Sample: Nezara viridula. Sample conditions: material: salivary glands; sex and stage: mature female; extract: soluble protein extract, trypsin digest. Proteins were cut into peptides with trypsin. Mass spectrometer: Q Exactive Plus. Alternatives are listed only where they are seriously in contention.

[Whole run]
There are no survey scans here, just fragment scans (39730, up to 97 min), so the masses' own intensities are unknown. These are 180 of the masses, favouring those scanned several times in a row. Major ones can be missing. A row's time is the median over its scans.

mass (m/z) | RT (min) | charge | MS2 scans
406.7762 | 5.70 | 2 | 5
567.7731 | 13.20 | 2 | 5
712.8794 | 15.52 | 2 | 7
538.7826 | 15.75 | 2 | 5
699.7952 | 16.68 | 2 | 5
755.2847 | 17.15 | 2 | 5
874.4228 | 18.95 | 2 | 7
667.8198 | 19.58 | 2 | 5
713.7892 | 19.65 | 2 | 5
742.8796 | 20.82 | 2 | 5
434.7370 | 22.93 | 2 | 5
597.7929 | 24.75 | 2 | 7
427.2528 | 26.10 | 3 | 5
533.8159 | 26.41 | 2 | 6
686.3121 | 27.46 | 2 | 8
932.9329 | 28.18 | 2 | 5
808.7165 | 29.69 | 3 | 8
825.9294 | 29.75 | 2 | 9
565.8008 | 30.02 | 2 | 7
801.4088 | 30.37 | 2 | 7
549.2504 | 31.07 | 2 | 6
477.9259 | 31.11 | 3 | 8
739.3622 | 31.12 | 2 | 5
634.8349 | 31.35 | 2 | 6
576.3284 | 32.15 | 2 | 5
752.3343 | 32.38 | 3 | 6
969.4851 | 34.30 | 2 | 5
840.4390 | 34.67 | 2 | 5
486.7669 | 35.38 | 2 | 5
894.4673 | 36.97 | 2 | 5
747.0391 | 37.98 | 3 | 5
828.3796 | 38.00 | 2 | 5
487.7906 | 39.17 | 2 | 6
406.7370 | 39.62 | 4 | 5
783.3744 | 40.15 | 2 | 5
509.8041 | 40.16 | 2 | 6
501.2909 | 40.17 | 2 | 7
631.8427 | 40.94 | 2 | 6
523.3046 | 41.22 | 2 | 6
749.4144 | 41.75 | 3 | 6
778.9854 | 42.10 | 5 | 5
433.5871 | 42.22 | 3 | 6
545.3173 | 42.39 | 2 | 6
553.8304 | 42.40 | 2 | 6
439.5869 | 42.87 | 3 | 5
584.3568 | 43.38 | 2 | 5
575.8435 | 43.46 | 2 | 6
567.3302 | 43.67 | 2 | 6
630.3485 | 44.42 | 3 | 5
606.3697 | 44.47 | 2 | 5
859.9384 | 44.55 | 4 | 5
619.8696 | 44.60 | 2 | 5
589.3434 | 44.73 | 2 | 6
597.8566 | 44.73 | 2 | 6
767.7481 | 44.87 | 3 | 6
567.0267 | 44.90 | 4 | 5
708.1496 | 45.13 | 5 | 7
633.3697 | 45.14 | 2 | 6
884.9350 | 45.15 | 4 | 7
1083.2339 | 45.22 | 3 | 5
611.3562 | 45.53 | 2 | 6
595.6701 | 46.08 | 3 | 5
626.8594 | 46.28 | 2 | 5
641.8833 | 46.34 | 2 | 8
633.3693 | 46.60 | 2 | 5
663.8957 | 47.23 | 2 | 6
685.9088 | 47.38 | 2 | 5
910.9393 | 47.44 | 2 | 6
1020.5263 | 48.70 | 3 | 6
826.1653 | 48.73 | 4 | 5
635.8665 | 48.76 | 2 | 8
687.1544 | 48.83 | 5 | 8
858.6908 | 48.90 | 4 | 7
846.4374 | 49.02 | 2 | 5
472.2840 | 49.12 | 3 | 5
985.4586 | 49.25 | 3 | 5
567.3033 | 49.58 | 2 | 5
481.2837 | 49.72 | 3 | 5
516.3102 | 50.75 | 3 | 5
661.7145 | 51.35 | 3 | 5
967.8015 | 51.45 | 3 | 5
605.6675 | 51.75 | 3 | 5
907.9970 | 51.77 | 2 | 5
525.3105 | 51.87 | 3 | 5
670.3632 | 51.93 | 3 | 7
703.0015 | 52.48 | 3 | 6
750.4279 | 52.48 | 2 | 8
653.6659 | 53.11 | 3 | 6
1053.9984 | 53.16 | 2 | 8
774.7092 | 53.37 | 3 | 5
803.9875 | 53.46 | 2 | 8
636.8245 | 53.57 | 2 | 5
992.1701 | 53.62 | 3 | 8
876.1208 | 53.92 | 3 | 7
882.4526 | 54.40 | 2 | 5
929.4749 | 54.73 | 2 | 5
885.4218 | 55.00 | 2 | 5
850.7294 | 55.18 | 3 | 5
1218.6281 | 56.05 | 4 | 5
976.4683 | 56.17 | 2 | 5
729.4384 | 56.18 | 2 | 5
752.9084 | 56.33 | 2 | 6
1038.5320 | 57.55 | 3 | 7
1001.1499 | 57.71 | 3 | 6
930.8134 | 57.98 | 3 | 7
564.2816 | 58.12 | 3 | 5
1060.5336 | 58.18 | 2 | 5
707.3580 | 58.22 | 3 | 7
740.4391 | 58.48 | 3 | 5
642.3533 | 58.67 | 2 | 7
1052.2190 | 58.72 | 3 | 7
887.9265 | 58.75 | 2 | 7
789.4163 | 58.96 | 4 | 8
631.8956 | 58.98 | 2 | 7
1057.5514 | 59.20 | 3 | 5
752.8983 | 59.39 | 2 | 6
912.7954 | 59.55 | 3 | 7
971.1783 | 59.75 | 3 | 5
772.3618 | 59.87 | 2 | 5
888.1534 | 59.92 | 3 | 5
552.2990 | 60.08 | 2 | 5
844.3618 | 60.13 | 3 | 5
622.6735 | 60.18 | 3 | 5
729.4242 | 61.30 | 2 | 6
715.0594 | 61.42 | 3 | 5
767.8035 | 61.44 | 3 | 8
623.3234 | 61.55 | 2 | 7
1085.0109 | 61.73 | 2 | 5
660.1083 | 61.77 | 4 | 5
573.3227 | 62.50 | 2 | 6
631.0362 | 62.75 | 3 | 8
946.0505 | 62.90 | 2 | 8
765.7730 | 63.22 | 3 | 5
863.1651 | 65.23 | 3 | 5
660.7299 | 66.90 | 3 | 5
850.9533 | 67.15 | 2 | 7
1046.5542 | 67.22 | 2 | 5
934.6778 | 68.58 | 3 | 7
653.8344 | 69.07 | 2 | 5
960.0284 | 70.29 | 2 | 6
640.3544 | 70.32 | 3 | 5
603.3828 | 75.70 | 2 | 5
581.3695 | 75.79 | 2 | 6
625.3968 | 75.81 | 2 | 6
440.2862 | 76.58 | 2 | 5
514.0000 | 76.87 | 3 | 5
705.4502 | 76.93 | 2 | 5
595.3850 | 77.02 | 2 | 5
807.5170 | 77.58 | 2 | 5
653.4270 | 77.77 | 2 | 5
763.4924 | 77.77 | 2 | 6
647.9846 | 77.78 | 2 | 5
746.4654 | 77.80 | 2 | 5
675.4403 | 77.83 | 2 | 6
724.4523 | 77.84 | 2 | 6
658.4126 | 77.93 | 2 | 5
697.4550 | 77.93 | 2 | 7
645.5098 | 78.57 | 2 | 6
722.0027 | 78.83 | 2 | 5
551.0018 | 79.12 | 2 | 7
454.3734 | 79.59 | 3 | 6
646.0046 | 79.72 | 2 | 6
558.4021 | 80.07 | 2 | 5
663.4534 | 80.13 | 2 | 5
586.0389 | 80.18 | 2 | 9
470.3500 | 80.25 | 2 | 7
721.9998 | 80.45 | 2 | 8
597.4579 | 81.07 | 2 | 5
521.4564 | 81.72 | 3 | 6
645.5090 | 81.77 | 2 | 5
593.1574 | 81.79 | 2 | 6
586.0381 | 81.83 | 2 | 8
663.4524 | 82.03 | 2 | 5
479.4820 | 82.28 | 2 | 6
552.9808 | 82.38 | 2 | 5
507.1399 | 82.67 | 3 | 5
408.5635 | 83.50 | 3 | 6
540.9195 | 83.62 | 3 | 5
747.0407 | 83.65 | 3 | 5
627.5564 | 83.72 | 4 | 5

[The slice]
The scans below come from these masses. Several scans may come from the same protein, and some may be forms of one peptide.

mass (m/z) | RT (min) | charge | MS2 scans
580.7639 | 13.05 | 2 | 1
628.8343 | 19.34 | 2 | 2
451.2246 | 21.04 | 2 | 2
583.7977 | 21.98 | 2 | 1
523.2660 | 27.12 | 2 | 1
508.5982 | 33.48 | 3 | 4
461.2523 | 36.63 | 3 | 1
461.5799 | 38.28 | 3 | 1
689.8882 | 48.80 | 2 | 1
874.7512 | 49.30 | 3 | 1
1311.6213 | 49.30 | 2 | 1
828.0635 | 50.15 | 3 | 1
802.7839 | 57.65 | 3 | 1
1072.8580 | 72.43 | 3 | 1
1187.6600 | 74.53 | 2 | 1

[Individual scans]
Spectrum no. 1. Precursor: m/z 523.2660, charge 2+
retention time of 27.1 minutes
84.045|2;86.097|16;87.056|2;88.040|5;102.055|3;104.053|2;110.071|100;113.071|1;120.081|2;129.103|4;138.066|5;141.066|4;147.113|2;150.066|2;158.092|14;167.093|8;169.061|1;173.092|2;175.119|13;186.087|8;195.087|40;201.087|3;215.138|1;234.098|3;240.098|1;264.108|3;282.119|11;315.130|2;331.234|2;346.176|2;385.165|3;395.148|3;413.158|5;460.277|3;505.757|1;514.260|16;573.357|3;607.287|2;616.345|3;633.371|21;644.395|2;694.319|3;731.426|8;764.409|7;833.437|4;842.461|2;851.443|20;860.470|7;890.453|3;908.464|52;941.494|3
Putative peptide: HGSMPFTLR [firm]
Protein: Peptidase M24 domain-containing protein (NEZAVI_LOCUS12516, A0A9P0HM83)
What each peak is: y1 at 175.119, y5 at 633.371, y6 at 764.409, y7 at 851.443, y8 at 908.464, b2 at 195.087, b3 at 282.119, b4 at 413.158, y1-NH3 at 158.092, y5-NH3 at 616.345, y7-H2O at 833.437, y8-H2O at 890.453, b3-H2O at 264.108, b4-H2O at 395.148, a2 at 167.093, a4 at 385.165, parent-H2O++ at 514.260, internal TL at 215.138, internal PFT at 346.176, immonium L/I at 86.097, immonium M at 104.053, immonium H at 110.071, immonium F at 120.081
Likely interfering peptide: NAESAIEALK, charge 2, m/z 523.28; its peaks: y1 at 147.113, b2 at 186.087, b3 at 315.130, y3 at 331.234, y4 at 460.277, y5 at 573.357, y6 at 644.395, y7 at 731.426, y8 at 860.470

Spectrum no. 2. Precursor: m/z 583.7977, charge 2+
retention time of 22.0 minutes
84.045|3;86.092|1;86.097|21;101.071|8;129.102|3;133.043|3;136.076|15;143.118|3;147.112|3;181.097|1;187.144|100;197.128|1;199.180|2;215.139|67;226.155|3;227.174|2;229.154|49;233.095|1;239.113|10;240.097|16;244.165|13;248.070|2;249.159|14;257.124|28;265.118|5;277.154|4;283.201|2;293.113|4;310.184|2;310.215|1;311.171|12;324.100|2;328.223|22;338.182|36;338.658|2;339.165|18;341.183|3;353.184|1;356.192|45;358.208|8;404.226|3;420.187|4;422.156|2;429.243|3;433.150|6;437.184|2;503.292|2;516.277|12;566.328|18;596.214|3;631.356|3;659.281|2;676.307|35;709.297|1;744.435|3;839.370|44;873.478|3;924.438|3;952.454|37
Putative peptide: TLLYC(+57.02)SANPK [firm]
Protein: Peptidase M24 domain-containing protein (NEZAVI_LOCUS12516, A0A9P0HM83)
What each peak is: y1 at 147.112, y2 at 244.165, y3 at 358.208, y4 at 429.243, y5 at 516.277, y6 at 676.307, y6++ at 338.658, y7 at 839.370, y7++ at 420.187, y8 at 952.454, b2 at 215.139, b3 at 328.223, y1-H2O at 129.102, y2-H2O at 226.155, y3-NH3 at 341.183, y6-NH3 at 659.281, b2-H2O at 197.128, b3-H2O at 310.215, a2 at 187.144, internal LL-CO at 199.180, internal LL at 227.174, internal C(+57.02)S at 248.070, internal LY-CO at 249.159, internal LY at 277.154, internal YC(+57.02) at 324.100, internal C(+57.02)SAN at 433.150, internal LYC(+57.02) at 437.184, immonium L/I at 86.097, immonium C(cam) at 133.043, immonium Y at 136.076

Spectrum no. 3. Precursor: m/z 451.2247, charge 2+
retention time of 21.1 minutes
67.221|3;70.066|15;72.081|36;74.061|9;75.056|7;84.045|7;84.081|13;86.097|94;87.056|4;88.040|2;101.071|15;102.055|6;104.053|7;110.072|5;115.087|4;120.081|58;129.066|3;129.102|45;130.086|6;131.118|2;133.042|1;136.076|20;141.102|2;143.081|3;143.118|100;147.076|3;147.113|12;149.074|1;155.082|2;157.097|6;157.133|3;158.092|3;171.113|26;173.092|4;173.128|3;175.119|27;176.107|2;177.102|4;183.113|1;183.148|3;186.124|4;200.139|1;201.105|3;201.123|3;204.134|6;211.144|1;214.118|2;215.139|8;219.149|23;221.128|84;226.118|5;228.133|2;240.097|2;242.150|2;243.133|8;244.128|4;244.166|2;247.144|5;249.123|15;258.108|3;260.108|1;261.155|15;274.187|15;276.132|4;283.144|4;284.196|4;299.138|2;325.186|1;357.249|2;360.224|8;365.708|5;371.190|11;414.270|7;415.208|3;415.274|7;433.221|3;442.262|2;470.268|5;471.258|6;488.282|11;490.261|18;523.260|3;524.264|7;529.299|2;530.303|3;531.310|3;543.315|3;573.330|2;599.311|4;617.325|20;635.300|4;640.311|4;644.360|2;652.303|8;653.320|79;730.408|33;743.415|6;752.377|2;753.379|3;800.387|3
Putative peptide: TFYSEVR [firm]
Protein: Peptidase M24 domain-containing protein (NEZAVI_LOCUS12516, A0A9P0HM83)
What each peak is: y1 at 175.119, y2 at 274.187, y4 at 490.261, y5 at 653.320, y6 at 800.387, b2 at 249.123, y1-NH3 at 158.092, a1 at 74.061, a2 at 221.128, immonium V at 72.081, immonium E-H2O at 84.045, immonium E at 102.055, immonium F at 120.081, immonium Y at 136.076
Likely interfering peptide: GILEQVNK, charge 2, m/z 450.76; its peaks: y1 at 147.113, b2 at 171.113, y2 at 261.155, b3 at 284.196, y3 at 360.224, y4 at 488.282, y5 at 617.325, y6 at 730.408

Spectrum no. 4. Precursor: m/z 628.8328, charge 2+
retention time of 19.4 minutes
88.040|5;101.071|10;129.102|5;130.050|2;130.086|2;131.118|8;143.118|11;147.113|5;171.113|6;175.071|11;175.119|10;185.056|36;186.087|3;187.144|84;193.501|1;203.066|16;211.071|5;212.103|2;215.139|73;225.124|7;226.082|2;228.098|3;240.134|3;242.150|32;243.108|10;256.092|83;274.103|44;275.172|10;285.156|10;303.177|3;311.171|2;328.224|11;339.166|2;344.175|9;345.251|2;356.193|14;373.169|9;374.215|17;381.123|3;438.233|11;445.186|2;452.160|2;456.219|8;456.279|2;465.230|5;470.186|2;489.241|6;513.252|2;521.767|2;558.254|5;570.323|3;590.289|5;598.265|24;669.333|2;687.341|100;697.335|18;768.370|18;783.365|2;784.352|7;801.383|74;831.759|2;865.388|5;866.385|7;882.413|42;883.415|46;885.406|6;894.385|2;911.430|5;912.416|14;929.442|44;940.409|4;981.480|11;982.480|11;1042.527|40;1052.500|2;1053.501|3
Putative peptide: TIIQNPTDAQR [firm]
Protein: Peptidase M24 domain-containing protein (NEZAVI_LOCUS12516, A0A9P0HM83)
What each peak is: y1 at 175.119, y2 at 303.177, y3 at 374.215, y4 at 489.241, y5 at 590.289, y6 at 687.341, y6++ at 344.175, y7 at 801.383, y8 at 929.442, y8++ at 465.230, y9 at 1042.527, y9++ at 521.767, b2 at 215.139, b3 at 328.224, b4 at 456.279, b5 at 570.323, y6-H2O at 669.333, y7-NH3 at 784.352, y8-H2O at 911.430, y8-NH3 at 912.416, y8-H2O++ at 456.219, y9-NH3++ at 513.252, a2 at 187.144, internal NP at 212.103, internal IQ at 242.150, internal QN at 243.108, internal IQN at 356.193, immonium D at 88.040, immonium Q at 101.071

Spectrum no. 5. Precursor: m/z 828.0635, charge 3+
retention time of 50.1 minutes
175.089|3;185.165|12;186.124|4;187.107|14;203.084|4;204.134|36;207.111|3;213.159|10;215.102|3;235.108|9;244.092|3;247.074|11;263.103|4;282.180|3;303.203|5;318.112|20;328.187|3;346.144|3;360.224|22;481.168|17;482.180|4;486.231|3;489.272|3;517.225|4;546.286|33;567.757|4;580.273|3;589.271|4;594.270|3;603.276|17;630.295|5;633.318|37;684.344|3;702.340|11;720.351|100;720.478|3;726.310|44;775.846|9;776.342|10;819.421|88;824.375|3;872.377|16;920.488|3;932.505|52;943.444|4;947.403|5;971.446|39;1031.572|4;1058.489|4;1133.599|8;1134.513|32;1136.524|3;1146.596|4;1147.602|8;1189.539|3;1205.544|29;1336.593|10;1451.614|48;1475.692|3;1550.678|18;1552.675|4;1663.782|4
Putative peptide: FDLETHEVYAMDVLVSSGEGVGK [firm]
Protein: Peptidase M24 domain-containing protein (NEZAVI_LOCUS12516, A0A9P0HM83)
What each peak is: y2 at 204.134, y3 at 303.203, y4 at 360.224, y5 at 489.272, y6 at 546.286, y7 at 633.318, y8 at 720.351, y9 at 819.421, y10 at 932.505, y11 at 1031.572, y12 at 1146.596, b2 at 263.103, b7 at 872.377, b8 at 971.446, b8++ at 486.231, b9 at 1134.513, b9++ at 567.757, b10 at 1205.544, b10++ at 603.276, b11 at 1336.593, b12 at 1451.614, b12++ at 726.310, b13 at 1550.678, b13++ at 775.846, b14 at 1663.782, y2-H2O at 186.124, y2-NH3 at 187.107, y8-H2O at 702.340, b10-H2O++ at 594.270, a2 at 235.108, internal AM-CO at 175.089, internal VL-CO at 185.165, internal AM at 203.084, internal VL at 213.159, internal DV at 215.102, internal GEG at 244.092, internal MD at 247.074, internal AMD at 318.112, internal DVL at 328.187, internal MDV at 346.144, b13++ isotope at 776.342

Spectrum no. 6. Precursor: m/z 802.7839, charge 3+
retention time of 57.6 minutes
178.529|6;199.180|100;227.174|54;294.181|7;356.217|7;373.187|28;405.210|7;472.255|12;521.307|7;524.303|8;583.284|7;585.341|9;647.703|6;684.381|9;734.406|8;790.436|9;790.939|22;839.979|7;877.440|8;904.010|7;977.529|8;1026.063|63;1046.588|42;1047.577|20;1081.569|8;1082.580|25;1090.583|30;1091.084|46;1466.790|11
Putative peptide: LIEPFQVLYEKPSEIVVQFK [firm]
Protein: Peptidase M24 domain-containing protein (NEZAVI_LOCUS12516, A0A9P0HM83)
What each peak is: y2 at 294.181, y4 at 521.307, y9 at 1046.588, y12 at 1466.790, y13++ at 790.436, y14++ at 839.979, y15++ at 904.010, y16++ at 977.529, y17++ at 1026.063, y17+++ at 684.381, y18++ at 1090.583, b2 at 227.174, b3 at 356.217, y3-NH3 at 405.210, y18-H2O++ at 1081.569, a2 at 199.180, internal PFQ at 373.187, internal PFQV at 472.255, internal PFQVL at 585.341, y18++ isotope at 1091.084

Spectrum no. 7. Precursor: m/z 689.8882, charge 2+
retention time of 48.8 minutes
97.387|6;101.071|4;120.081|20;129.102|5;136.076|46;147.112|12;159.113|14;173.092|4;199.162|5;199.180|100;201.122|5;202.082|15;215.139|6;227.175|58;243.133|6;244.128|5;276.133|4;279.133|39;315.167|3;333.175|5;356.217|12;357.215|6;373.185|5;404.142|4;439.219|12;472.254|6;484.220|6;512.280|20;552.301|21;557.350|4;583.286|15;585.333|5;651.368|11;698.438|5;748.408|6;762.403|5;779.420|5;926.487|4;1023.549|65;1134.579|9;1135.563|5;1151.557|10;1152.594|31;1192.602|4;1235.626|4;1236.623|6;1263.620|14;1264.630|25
Compared with scan 6, the neutral mass is about 1027.57 Da lighter. Recurring here: scan 6's b2 and b3. Moved by the same mass, divided by the ion's charge: scan 6's y12 to 439.219 (y3 here), y17++ to 512.280 (y8++ here).
Putative peptide: LIEPFQVLYEK [good]
Protein: Peptidase M24 domain-containing protein (NEZAVI_LOCUS12516, A0A9P0HM83)
What each peak is: y1 at 147.112, y3 at 439.219, y4 at 552.301, y5 at 651.368, y6 at 779.420, y7 at 926.487, y8 at 1023.549, y8++ at 512.280, y9 at 1152.594, b2 at 227.175, b3 at 356.217, y1-H2O at 129.102, y6-NH3 at 762.403, y9-H2O at 1134.579, y9-NH3 at 1135.563, a2 at 199.180, internal IE-CO at 215.139, internal IE at 243.133, internal FQ at 276.133, internal PFQ at 373.185, internal PFQV at 472.254, immonium Q at 101.071, immonium F at 120.081, immonium Y at 136.076

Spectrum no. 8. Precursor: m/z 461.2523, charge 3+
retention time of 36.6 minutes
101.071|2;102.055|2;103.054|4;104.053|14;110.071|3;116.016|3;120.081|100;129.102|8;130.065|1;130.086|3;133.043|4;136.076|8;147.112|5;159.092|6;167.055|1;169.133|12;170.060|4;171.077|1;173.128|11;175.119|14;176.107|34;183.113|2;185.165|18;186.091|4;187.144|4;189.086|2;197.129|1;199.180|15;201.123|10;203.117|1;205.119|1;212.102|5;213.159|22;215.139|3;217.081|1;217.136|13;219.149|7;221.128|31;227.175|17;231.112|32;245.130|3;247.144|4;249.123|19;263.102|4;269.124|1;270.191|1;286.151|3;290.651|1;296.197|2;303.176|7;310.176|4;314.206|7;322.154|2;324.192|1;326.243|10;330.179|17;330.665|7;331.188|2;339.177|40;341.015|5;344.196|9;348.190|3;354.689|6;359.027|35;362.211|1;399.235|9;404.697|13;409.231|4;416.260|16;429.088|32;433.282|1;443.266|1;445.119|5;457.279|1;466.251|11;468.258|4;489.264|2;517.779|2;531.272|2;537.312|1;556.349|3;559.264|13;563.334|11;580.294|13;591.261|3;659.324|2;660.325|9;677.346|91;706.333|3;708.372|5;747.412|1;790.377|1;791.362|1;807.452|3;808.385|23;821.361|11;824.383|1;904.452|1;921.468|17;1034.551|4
Putative peptide: FTVLLMPNGPHR [firm]
Protein: Peptidase M24 domain-containing protein (NEZAVI_LOCUS12516, A0A9P0HM83)
What each peak is: y1 at 175.119, y3 at 409.231, y3++ at 205.119, y4 at 466.251, y5 at 580.294, y5++ at 290.651, y6 at 677.346, y6++ at 339.177, y7 at 808.385, y7++ at 404.697, y8 at 921.468, y9 at 1034.551, y9++ at 517.779, b2 at 249.123, b3 at 348.190, y6-NH3 at 660.325, y6-NH3++ at 330.665, y7-NH3 at 791.362, b2-H2O at 231.112, b3-H2O at 330.179, b4-H2O at 443.266, b5-H2O at 556.349, a2 at 221.128, internal TV-CO at 173.128, internal TV-H2O at 183.113, internal VL-CO at 185.165, internal LL-CO at 199.180, internal TV at 201.123, internal PN at 212.102, internal VL at 213.159, internal LM-CO at 217.136, internal LL at 227.175, internal LM at 245.130, internal PNG at 269.124, internal TVL-H2O at 296.197, internal TVL at 314.206, internal VLL at 326.243, internal VLLM at 457.279, immonium M at 104.053, immonium H at 110.071, immonium F at 120.081

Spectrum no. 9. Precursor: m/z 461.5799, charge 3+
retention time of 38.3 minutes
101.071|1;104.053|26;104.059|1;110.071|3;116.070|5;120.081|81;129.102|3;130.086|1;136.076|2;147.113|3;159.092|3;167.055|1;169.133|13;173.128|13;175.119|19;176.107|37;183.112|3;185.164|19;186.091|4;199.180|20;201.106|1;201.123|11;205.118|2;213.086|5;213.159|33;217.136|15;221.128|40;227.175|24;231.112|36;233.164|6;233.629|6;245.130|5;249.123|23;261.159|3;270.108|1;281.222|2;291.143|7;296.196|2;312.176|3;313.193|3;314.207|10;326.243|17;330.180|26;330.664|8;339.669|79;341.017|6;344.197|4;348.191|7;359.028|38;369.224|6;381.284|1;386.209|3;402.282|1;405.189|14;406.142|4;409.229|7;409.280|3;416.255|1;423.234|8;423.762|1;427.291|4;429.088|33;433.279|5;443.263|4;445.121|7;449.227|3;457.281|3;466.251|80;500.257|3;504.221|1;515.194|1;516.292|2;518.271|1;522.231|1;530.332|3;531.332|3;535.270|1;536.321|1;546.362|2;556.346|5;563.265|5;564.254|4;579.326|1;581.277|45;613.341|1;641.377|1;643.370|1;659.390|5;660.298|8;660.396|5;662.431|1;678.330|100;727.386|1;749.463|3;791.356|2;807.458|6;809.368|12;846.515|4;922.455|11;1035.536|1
Compared with scan 8, the neutral mass is about 0.98 Da heavier. Recurring here: scan 8's b2, b3, y1, y3, y3++ and y4. Shifted by that mass, divided by the ion's charge: that scan's y5 to 581.277, y5++ to 291.143, y6 to 678.330, y6++ to 339.669, y7 to 809.368.
Putative peptide: FTVLLMPN(+0.98)GPHR [firm]
Protein: Peptidase M24 domain-containing protein (NEZAVI_LOCUS12516, A0A9P0HM83)
What each peak is: y1 at 175.119, y2 at 312.176, y3 at 409.229, y3++ at 205.118, y4 at 466.251, y4++ at 233.629, y5 at 581.277, y5++ at 291.143, y6 at 678.330, y6++ at 339.669, y7 at 809.368, y7++ at 405.189, y8 at 922.455, y9 at 1035.536, y9++ at 518.271, b2 at 249.123, b3 at 348.191, y4-NH3 at 449.227, y5-NH3 at 564.254, b2-H2O at 231.112, b3-H2O at 330.180, b4-H2O at 443.263, b5-H2O at 556.346, a2 at 221.128, internal TV-CO at 173.128, internal TV-H2O at 183.112, internal VL-CO at 185.164, internal LL-CO at 199.180, internal TV at 201.123, internal PN(+0.98) at 213.086, internal VL at 213.159, internal LM-CO at 217.136, internal LL at 227.175, internal LM at 245.130, internal PN(+0.98)G at 270.108, internal TVL-H2O at 296.196, internal TVL at 314.207, internal VLL at 326.243, internal TVLL at 427.291, internal VLLM at 457.281, internal PN(+0.98)GPH at 504.221, immonium M at 104.053, immonium H at 110.071, immonium F at 120.081

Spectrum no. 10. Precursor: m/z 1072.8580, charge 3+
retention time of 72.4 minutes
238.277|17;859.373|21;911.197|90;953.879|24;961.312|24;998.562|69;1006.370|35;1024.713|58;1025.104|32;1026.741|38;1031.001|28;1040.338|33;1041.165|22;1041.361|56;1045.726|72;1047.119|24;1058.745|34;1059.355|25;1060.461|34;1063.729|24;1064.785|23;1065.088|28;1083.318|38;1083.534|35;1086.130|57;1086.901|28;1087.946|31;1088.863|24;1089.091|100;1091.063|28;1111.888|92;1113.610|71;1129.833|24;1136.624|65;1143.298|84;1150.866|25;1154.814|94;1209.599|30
Putative peptide: unidentified

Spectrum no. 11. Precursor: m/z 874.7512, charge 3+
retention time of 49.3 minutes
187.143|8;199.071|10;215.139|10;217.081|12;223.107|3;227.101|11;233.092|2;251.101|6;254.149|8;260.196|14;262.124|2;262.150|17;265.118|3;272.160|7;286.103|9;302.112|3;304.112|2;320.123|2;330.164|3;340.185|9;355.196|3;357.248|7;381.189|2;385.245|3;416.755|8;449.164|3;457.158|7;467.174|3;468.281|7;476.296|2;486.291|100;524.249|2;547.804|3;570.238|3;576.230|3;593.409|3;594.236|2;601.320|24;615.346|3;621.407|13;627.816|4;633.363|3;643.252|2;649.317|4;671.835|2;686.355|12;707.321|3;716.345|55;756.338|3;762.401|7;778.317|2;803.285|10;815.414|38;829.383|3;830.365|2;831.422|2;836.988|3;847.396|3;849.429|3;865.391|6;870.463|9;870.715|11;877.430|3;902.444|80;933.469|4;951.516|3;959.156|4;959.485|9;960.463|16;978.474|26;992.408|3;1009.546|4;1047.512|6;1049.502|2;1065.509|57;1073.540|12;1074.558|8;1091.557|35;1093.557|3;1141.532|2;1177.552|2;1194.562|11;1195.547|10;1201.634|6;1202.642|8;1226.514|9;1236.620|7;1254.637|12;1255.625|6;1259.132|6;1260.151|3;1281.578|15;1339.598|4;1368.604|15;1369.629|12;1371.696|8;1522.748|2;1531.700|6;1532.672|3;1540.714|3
Putative peptide: ITGLTFESELYSSEYSVDDPELK [firm]
Protein: Peptidase M24 domain-containing protein (NEZAVI_LOCUS12516, A0A9P0HM83)
What each peak is: y2 at 260.196, y5 at 601.320, y6 at 716.345, y7 at 815.414, y8 at 902.444, y9 at 1065.509, y10 at 1194.562, y11 at 1281.578, y12 at 1368.604, b2 at 215.139, b3 at 272.160, b4 at 385.245, b5 at 486.291, b6 at 633.363, b7 at 762.401, b8 at 849.429, b9 at 978.474, b10 at 1091.557, b11 at 1254.637, y9-H2O at 1047.512, y9-H2O++ at 524.249, y21-H2O++ at 1195.547, b3-H2O at 254.149, b5-H2O at 468.281, b6-H2O at 615.346, b8-H2O at 831.422, b9-H2O at 960.463, b10-H2O at 1073.540, b11-H2O at 1236.620, a2 at 187.143, a4 at 357.248, internal ES-H2O at 199.071, internal ES at 217.081, internal YS-CO at 223.107, internal PE at 227.101, internal YS-H2O at 233.092, internal YS at 251.101, internal SSE-H2O at 286.103, internal SSE at 304.112, internal SEL at 330.164, internal PEL at 340.185, internal DDPE at 457.158, internal YSSE at 467.174

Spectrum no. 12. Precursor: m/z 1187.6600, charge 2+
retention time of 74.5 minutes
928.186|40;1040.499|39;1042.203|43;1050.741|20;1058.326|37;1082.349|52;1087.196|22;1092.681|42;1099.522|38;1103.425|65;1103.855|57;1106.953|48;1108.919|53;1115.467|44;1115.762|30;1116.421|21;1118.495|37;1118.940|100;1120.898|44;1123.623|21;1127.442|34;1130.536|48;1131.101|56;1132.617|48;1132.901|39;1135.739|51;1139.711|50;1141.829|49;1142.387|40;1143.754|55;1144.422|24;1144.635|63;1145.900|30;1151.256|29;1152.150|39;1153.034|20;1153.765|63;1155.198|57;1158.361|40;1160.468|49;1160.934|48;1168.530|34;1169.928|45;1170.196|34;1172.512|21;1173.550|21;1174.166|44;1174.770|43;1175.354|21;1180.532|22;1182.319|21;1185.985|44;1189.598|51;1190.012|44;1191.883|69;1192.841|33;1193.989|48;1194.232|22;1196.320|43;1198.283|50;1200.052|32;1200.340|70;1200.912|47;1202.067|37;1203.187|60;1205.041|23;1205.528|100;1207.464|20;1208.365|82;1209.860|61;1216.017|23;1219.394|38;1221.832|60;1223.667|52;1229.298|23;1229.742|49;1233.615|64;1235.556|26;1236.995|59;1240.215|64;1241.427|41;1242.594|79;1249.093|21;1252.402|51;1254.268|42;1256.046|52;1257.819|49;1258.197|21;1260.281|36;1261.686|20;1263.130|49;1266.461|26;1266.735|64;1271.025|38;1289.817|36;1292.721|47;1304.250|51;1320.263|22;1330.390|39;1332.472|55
Putative peptide: no confident match

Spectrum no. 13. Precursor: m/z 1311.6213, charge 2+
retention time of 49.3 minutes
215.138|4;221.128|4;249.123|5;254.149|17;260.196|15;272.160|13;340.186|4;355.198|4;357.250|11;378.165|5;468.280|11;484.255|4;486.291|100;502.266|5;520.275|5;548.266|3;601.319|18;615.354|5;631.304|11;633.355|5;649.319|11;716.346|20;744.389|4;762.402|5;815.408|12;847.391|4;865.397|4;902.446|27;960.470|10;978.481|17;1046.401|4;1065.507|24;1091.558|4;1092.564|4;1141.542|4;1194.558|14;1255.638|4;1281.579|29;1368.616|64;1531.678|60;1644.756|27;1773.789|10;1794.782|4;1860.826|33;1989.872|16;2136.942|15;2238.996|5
The same neutral mass as scan 11, in a different charge state and at about the same time. The peaks in common include scan 11's y5, y6, y7, y8, y9, y10, y11 and y12.
Putative peptide: ITGLTFESELYSSEYSVDDPELK [firm]
Protein: Peptidase M24 domain-containing protein (NEZAVI_LOCUS12516, A0A9P0HM83)
What each peak is: y2 at 260.196, y5 at 601.319, y6 at 716.346, y7 at 815.408, y8 at 902.446, y9 at 1065.507, y10 at 1194.558, y11 at 1281.579, y12 at 1368.616, y13 at 1531.678, y14 at 1644.756, y15 at 1773.789, y16 at 1860.826, y17 at 1989.872, b2 at 215.138, b3 at 272.160, b5 at 486.291, b6 at 633.355, b7 at 762.402, b9 at 978.481, b10 at 1091.558, b19 at 2136.942, b3-H2O at 254.149, b5-H2O at 468.280, b6-H2O at 615.354, b7-H2O at 744.389, b9-H2O at 960.470, internal TF-CO at 221.128, internal TF at 249.123, internal PEL at 340.186, internal TFE at 378.165, b10 isotope at 1092.564

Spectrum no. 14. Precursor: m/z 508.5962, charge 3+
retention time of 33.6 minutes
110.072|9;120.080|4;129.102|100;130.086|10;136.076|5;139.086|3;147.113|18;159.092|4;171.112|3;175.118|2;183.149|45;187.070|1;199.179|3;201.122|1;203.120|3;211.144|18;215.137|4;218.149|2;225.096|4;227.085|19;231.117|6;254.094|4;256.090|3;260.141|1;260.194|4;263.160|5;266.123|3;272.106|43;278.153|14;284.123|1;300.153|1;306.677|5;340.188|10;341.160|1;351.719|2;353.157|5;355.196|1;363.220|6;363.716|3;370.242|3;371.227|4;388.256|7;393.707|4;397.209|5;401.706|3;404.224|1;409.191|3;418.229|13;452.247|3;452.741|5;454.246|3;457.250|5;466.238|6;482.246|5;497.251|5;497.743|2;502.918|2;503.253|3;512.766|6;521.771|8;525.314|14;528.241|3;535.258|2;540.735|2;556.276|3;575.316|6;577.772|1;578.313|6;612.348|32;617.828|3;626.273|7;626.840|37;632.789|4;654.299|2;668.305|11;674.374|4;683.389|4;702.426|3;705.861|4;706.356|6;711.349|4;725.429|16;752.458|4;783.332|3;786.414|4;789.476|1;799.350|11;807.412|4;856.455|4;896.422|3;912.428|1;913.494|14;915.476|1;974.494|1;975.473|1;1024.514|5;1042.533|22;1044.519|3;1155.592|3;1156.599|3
Putative peptide: C(+39.99)KPIEGMLSHQLK [fair]
Protein: Peptidase M24 domain-containing protein (NEZAVI_LOCUS12516, A0A9P0HM83), if the peptide is right
What each peak is: y1 at 147.113, y2 at 260.194, y3 at 388.256, y4 at 525.314, y4++ at 263.160, y5 at 612.348, y5++ at 306.677, y6 at 725.429, y6++ at 363.220, y8 at 913.494, y8++ at 457.250, y9 at 1042.533, y9++ at 521.771, y10++ at 578.313, y11++ at 626.840, y11+++ at 418.229, b2 at 272.106, b4 at 482.246, b6 at 668.305, b7 at 799.350, b8 at 912.428, b11++ at 632.789, y1-H2O at 129.102, y1-NH3 at 130.086, y3-H2O at 370.242, y3-NH3 at 371.227, y9-H2O++ at 512.766, y11-H2O++ at 617.828, b2-H2O at 254.094, a3 at 341.160, a4 at 454.246, parent-NH3+++ at 502.918, internal PI-CO at 183.149, internal EG at 187.070, internal LS at 201.122, internal PI at 211.144, internal SH at 225.096, internal HQ at 266.123, internal IEG at 300.153, internal PIE at 340.188, internal SHQ at 353.157, internal PIEG at 397.209, internal LSHQ at 466.238, immonium H at 110.072

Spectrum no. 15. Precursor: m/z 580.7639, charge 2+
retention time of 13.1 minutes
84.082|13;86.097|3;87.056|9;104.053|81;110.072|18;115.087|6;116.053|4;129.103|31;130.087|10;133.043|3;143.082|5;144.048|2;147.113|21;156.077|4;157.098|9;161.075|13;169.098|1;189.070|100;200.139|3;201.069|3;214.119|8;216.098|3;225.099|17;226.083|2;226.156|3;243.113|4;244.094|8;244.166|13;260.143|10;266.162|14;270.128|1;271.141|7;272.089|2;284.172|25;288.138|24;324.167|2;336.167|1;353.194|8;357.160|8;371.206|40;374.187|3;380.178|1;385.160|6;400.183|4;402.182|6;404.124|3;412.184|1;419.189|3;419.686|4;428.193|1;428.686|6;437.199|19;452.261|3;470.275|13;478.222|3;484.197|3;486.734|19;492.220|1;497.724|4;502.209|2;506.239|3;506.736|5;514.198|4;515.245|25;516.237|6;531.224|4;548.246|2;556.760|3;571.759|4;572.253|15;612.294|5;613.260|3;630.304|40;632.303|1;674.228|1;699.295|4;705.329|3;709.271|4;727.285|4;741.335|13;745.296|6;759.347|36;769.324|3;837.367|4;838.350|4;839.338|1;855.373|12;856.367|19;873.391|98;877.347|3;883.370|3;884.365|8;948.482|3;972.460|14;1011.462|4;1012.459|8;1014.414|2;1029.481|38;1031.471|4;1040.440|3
Putative peptide: MGVNEC(+57.02)VSHK [firm]
Protein: Peptidase M24 domain-containing protein (NEZAVI_LOCUS12516, A0A9P0HM83)
What each peak is: y1 at 147.113, y2 at 284.172, y3 at 371.206, y4 at 470.275, y5 at 630.304, y6 at 759.347, y6++ at 380.178, y7 at 873.391, y7++ at 437.199, y8 at 972.460, y8++ at 486.734, y9 at 1029.481, y9++ at 515.245, b2 at 189.070, b3 at 288.138, b4 at 402.182, b5 at 531.224, b9 at 1014.414, y1-H2O at 129.103, y1-NH3 at 130.087, y2-H2O at 266.162, y3-H2O at 353.194, y4-H2O at 452.261, y5-H2O at 612.294, y6-H2O at 741.335, y7-H2O at 855.373, y7-NH3 at 856.367, y7-H2O++ at 428.193, y7-NH3++ at 428.686, y8-NH3++ at 478.222, y9-H2O at 1011.462, y9-NH3 at 1012.459, y9-H2O++ at 506.239, y9-NH3++ at 506.736, b3-H2O at 270.128, b5-NH3 at 514.198, b6-NH3 at 674.228, a2 at 161.075, a3 at 260.143, a4 at 374.187, parent-H2O++ at 571.759, parent-NH3++ at 572.253, internal GV at 157.098, internal VN at 214.119, internal NE-CO at 216.098, internal SH at 225.099, internal NE-H2O at 226.083, internal NE at 244.094, internal GVN at 271.141, internal VSH at 324.167, internal GVNE at 400.183, internal NEC(+57.02) at 404.124, internal C(+57.02)VSH at 484.197, immonium K-NH3 at 84.082, immonium N at 87.056, immonium M at 104.053, immonium H at 110.072, immonium C(cam) at 133.043

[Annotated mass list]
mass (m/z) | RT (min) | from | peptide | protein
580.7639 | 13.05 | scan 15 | MGVNEC(+57.02)VSHK | Peptidase M24 domain-containing protein (A0A9P0HM83)
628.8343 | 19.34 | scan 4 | TIIQNPTDAQR | Peptidase M24 domain-containing protein (A0A9P0HM83)
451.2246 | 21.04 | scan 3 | TFYSEVR | Peptidase M24 domain-containing protein (A0A9P0HM83)
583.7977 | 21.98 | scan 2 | TLLYC(+57.02)SANPK | Peptidase M24 domain-containing protein (A0A9P0HM83)
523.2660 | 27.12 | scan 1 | HGSMPFTLR | Peptidase M24 domain-containing protein (A0A9P0HM83)
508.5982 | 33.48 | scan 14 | C(+39.99)KPIEGMLSHQLK (uncertain) | Peptidase M24 domain-containing protein (A0A9P0HM83), if the peptide is right
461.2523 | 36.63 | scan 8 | FTVLLMPNGPHR | Peptidase M24 domain-containing protein (A0A9P0HM83)
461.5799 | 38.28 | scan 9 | FTVLLMPN(+0.98)GPHR | Peptidase M24 domain-containing protein (A0A9P0HM83)
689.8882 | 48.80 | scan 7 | LIEPFQVLYEK | Peptidase M24 domain-containing protein (A0A9P0HM83)
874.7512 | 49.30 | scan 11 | ITGLTFESELYSSEYSVDDPELK | Peptidase M24 domain-containing protein (A0A9P0HM83)
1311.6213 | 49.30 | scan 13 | ITGLTFESELYSSEYSVDDPELK | Peptidase M24 domain-containing protein (A0A9P0HM83)
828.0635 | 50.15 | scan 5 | FDLETHEVYAMDVLVSSGEGVGK | Peptidase M24 domain-containing protein (A0A9P0HM83)
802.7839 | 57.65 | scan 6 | LIEPFQVLYEKPSEIVVQFK | Peptidase M24 domain-containing protein (A0A9P0HM83)
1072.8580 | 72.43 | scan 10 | unknown | -
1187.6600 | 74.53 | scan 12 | unknown | -

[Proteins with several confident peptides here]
- Scans 1, 2, 3, 4, 5, 6, 7, 8, 9, 11, 13 and 15: 10 peptides of Peptidase M24 domain-containing protein (NEZAVI_LOCUS12516, A0A9P0HM83). These scans cover residues 199-209, 215-237, 262-268, 271-279 and 289-363 of its 386 residues. Scan 14 may belong here too.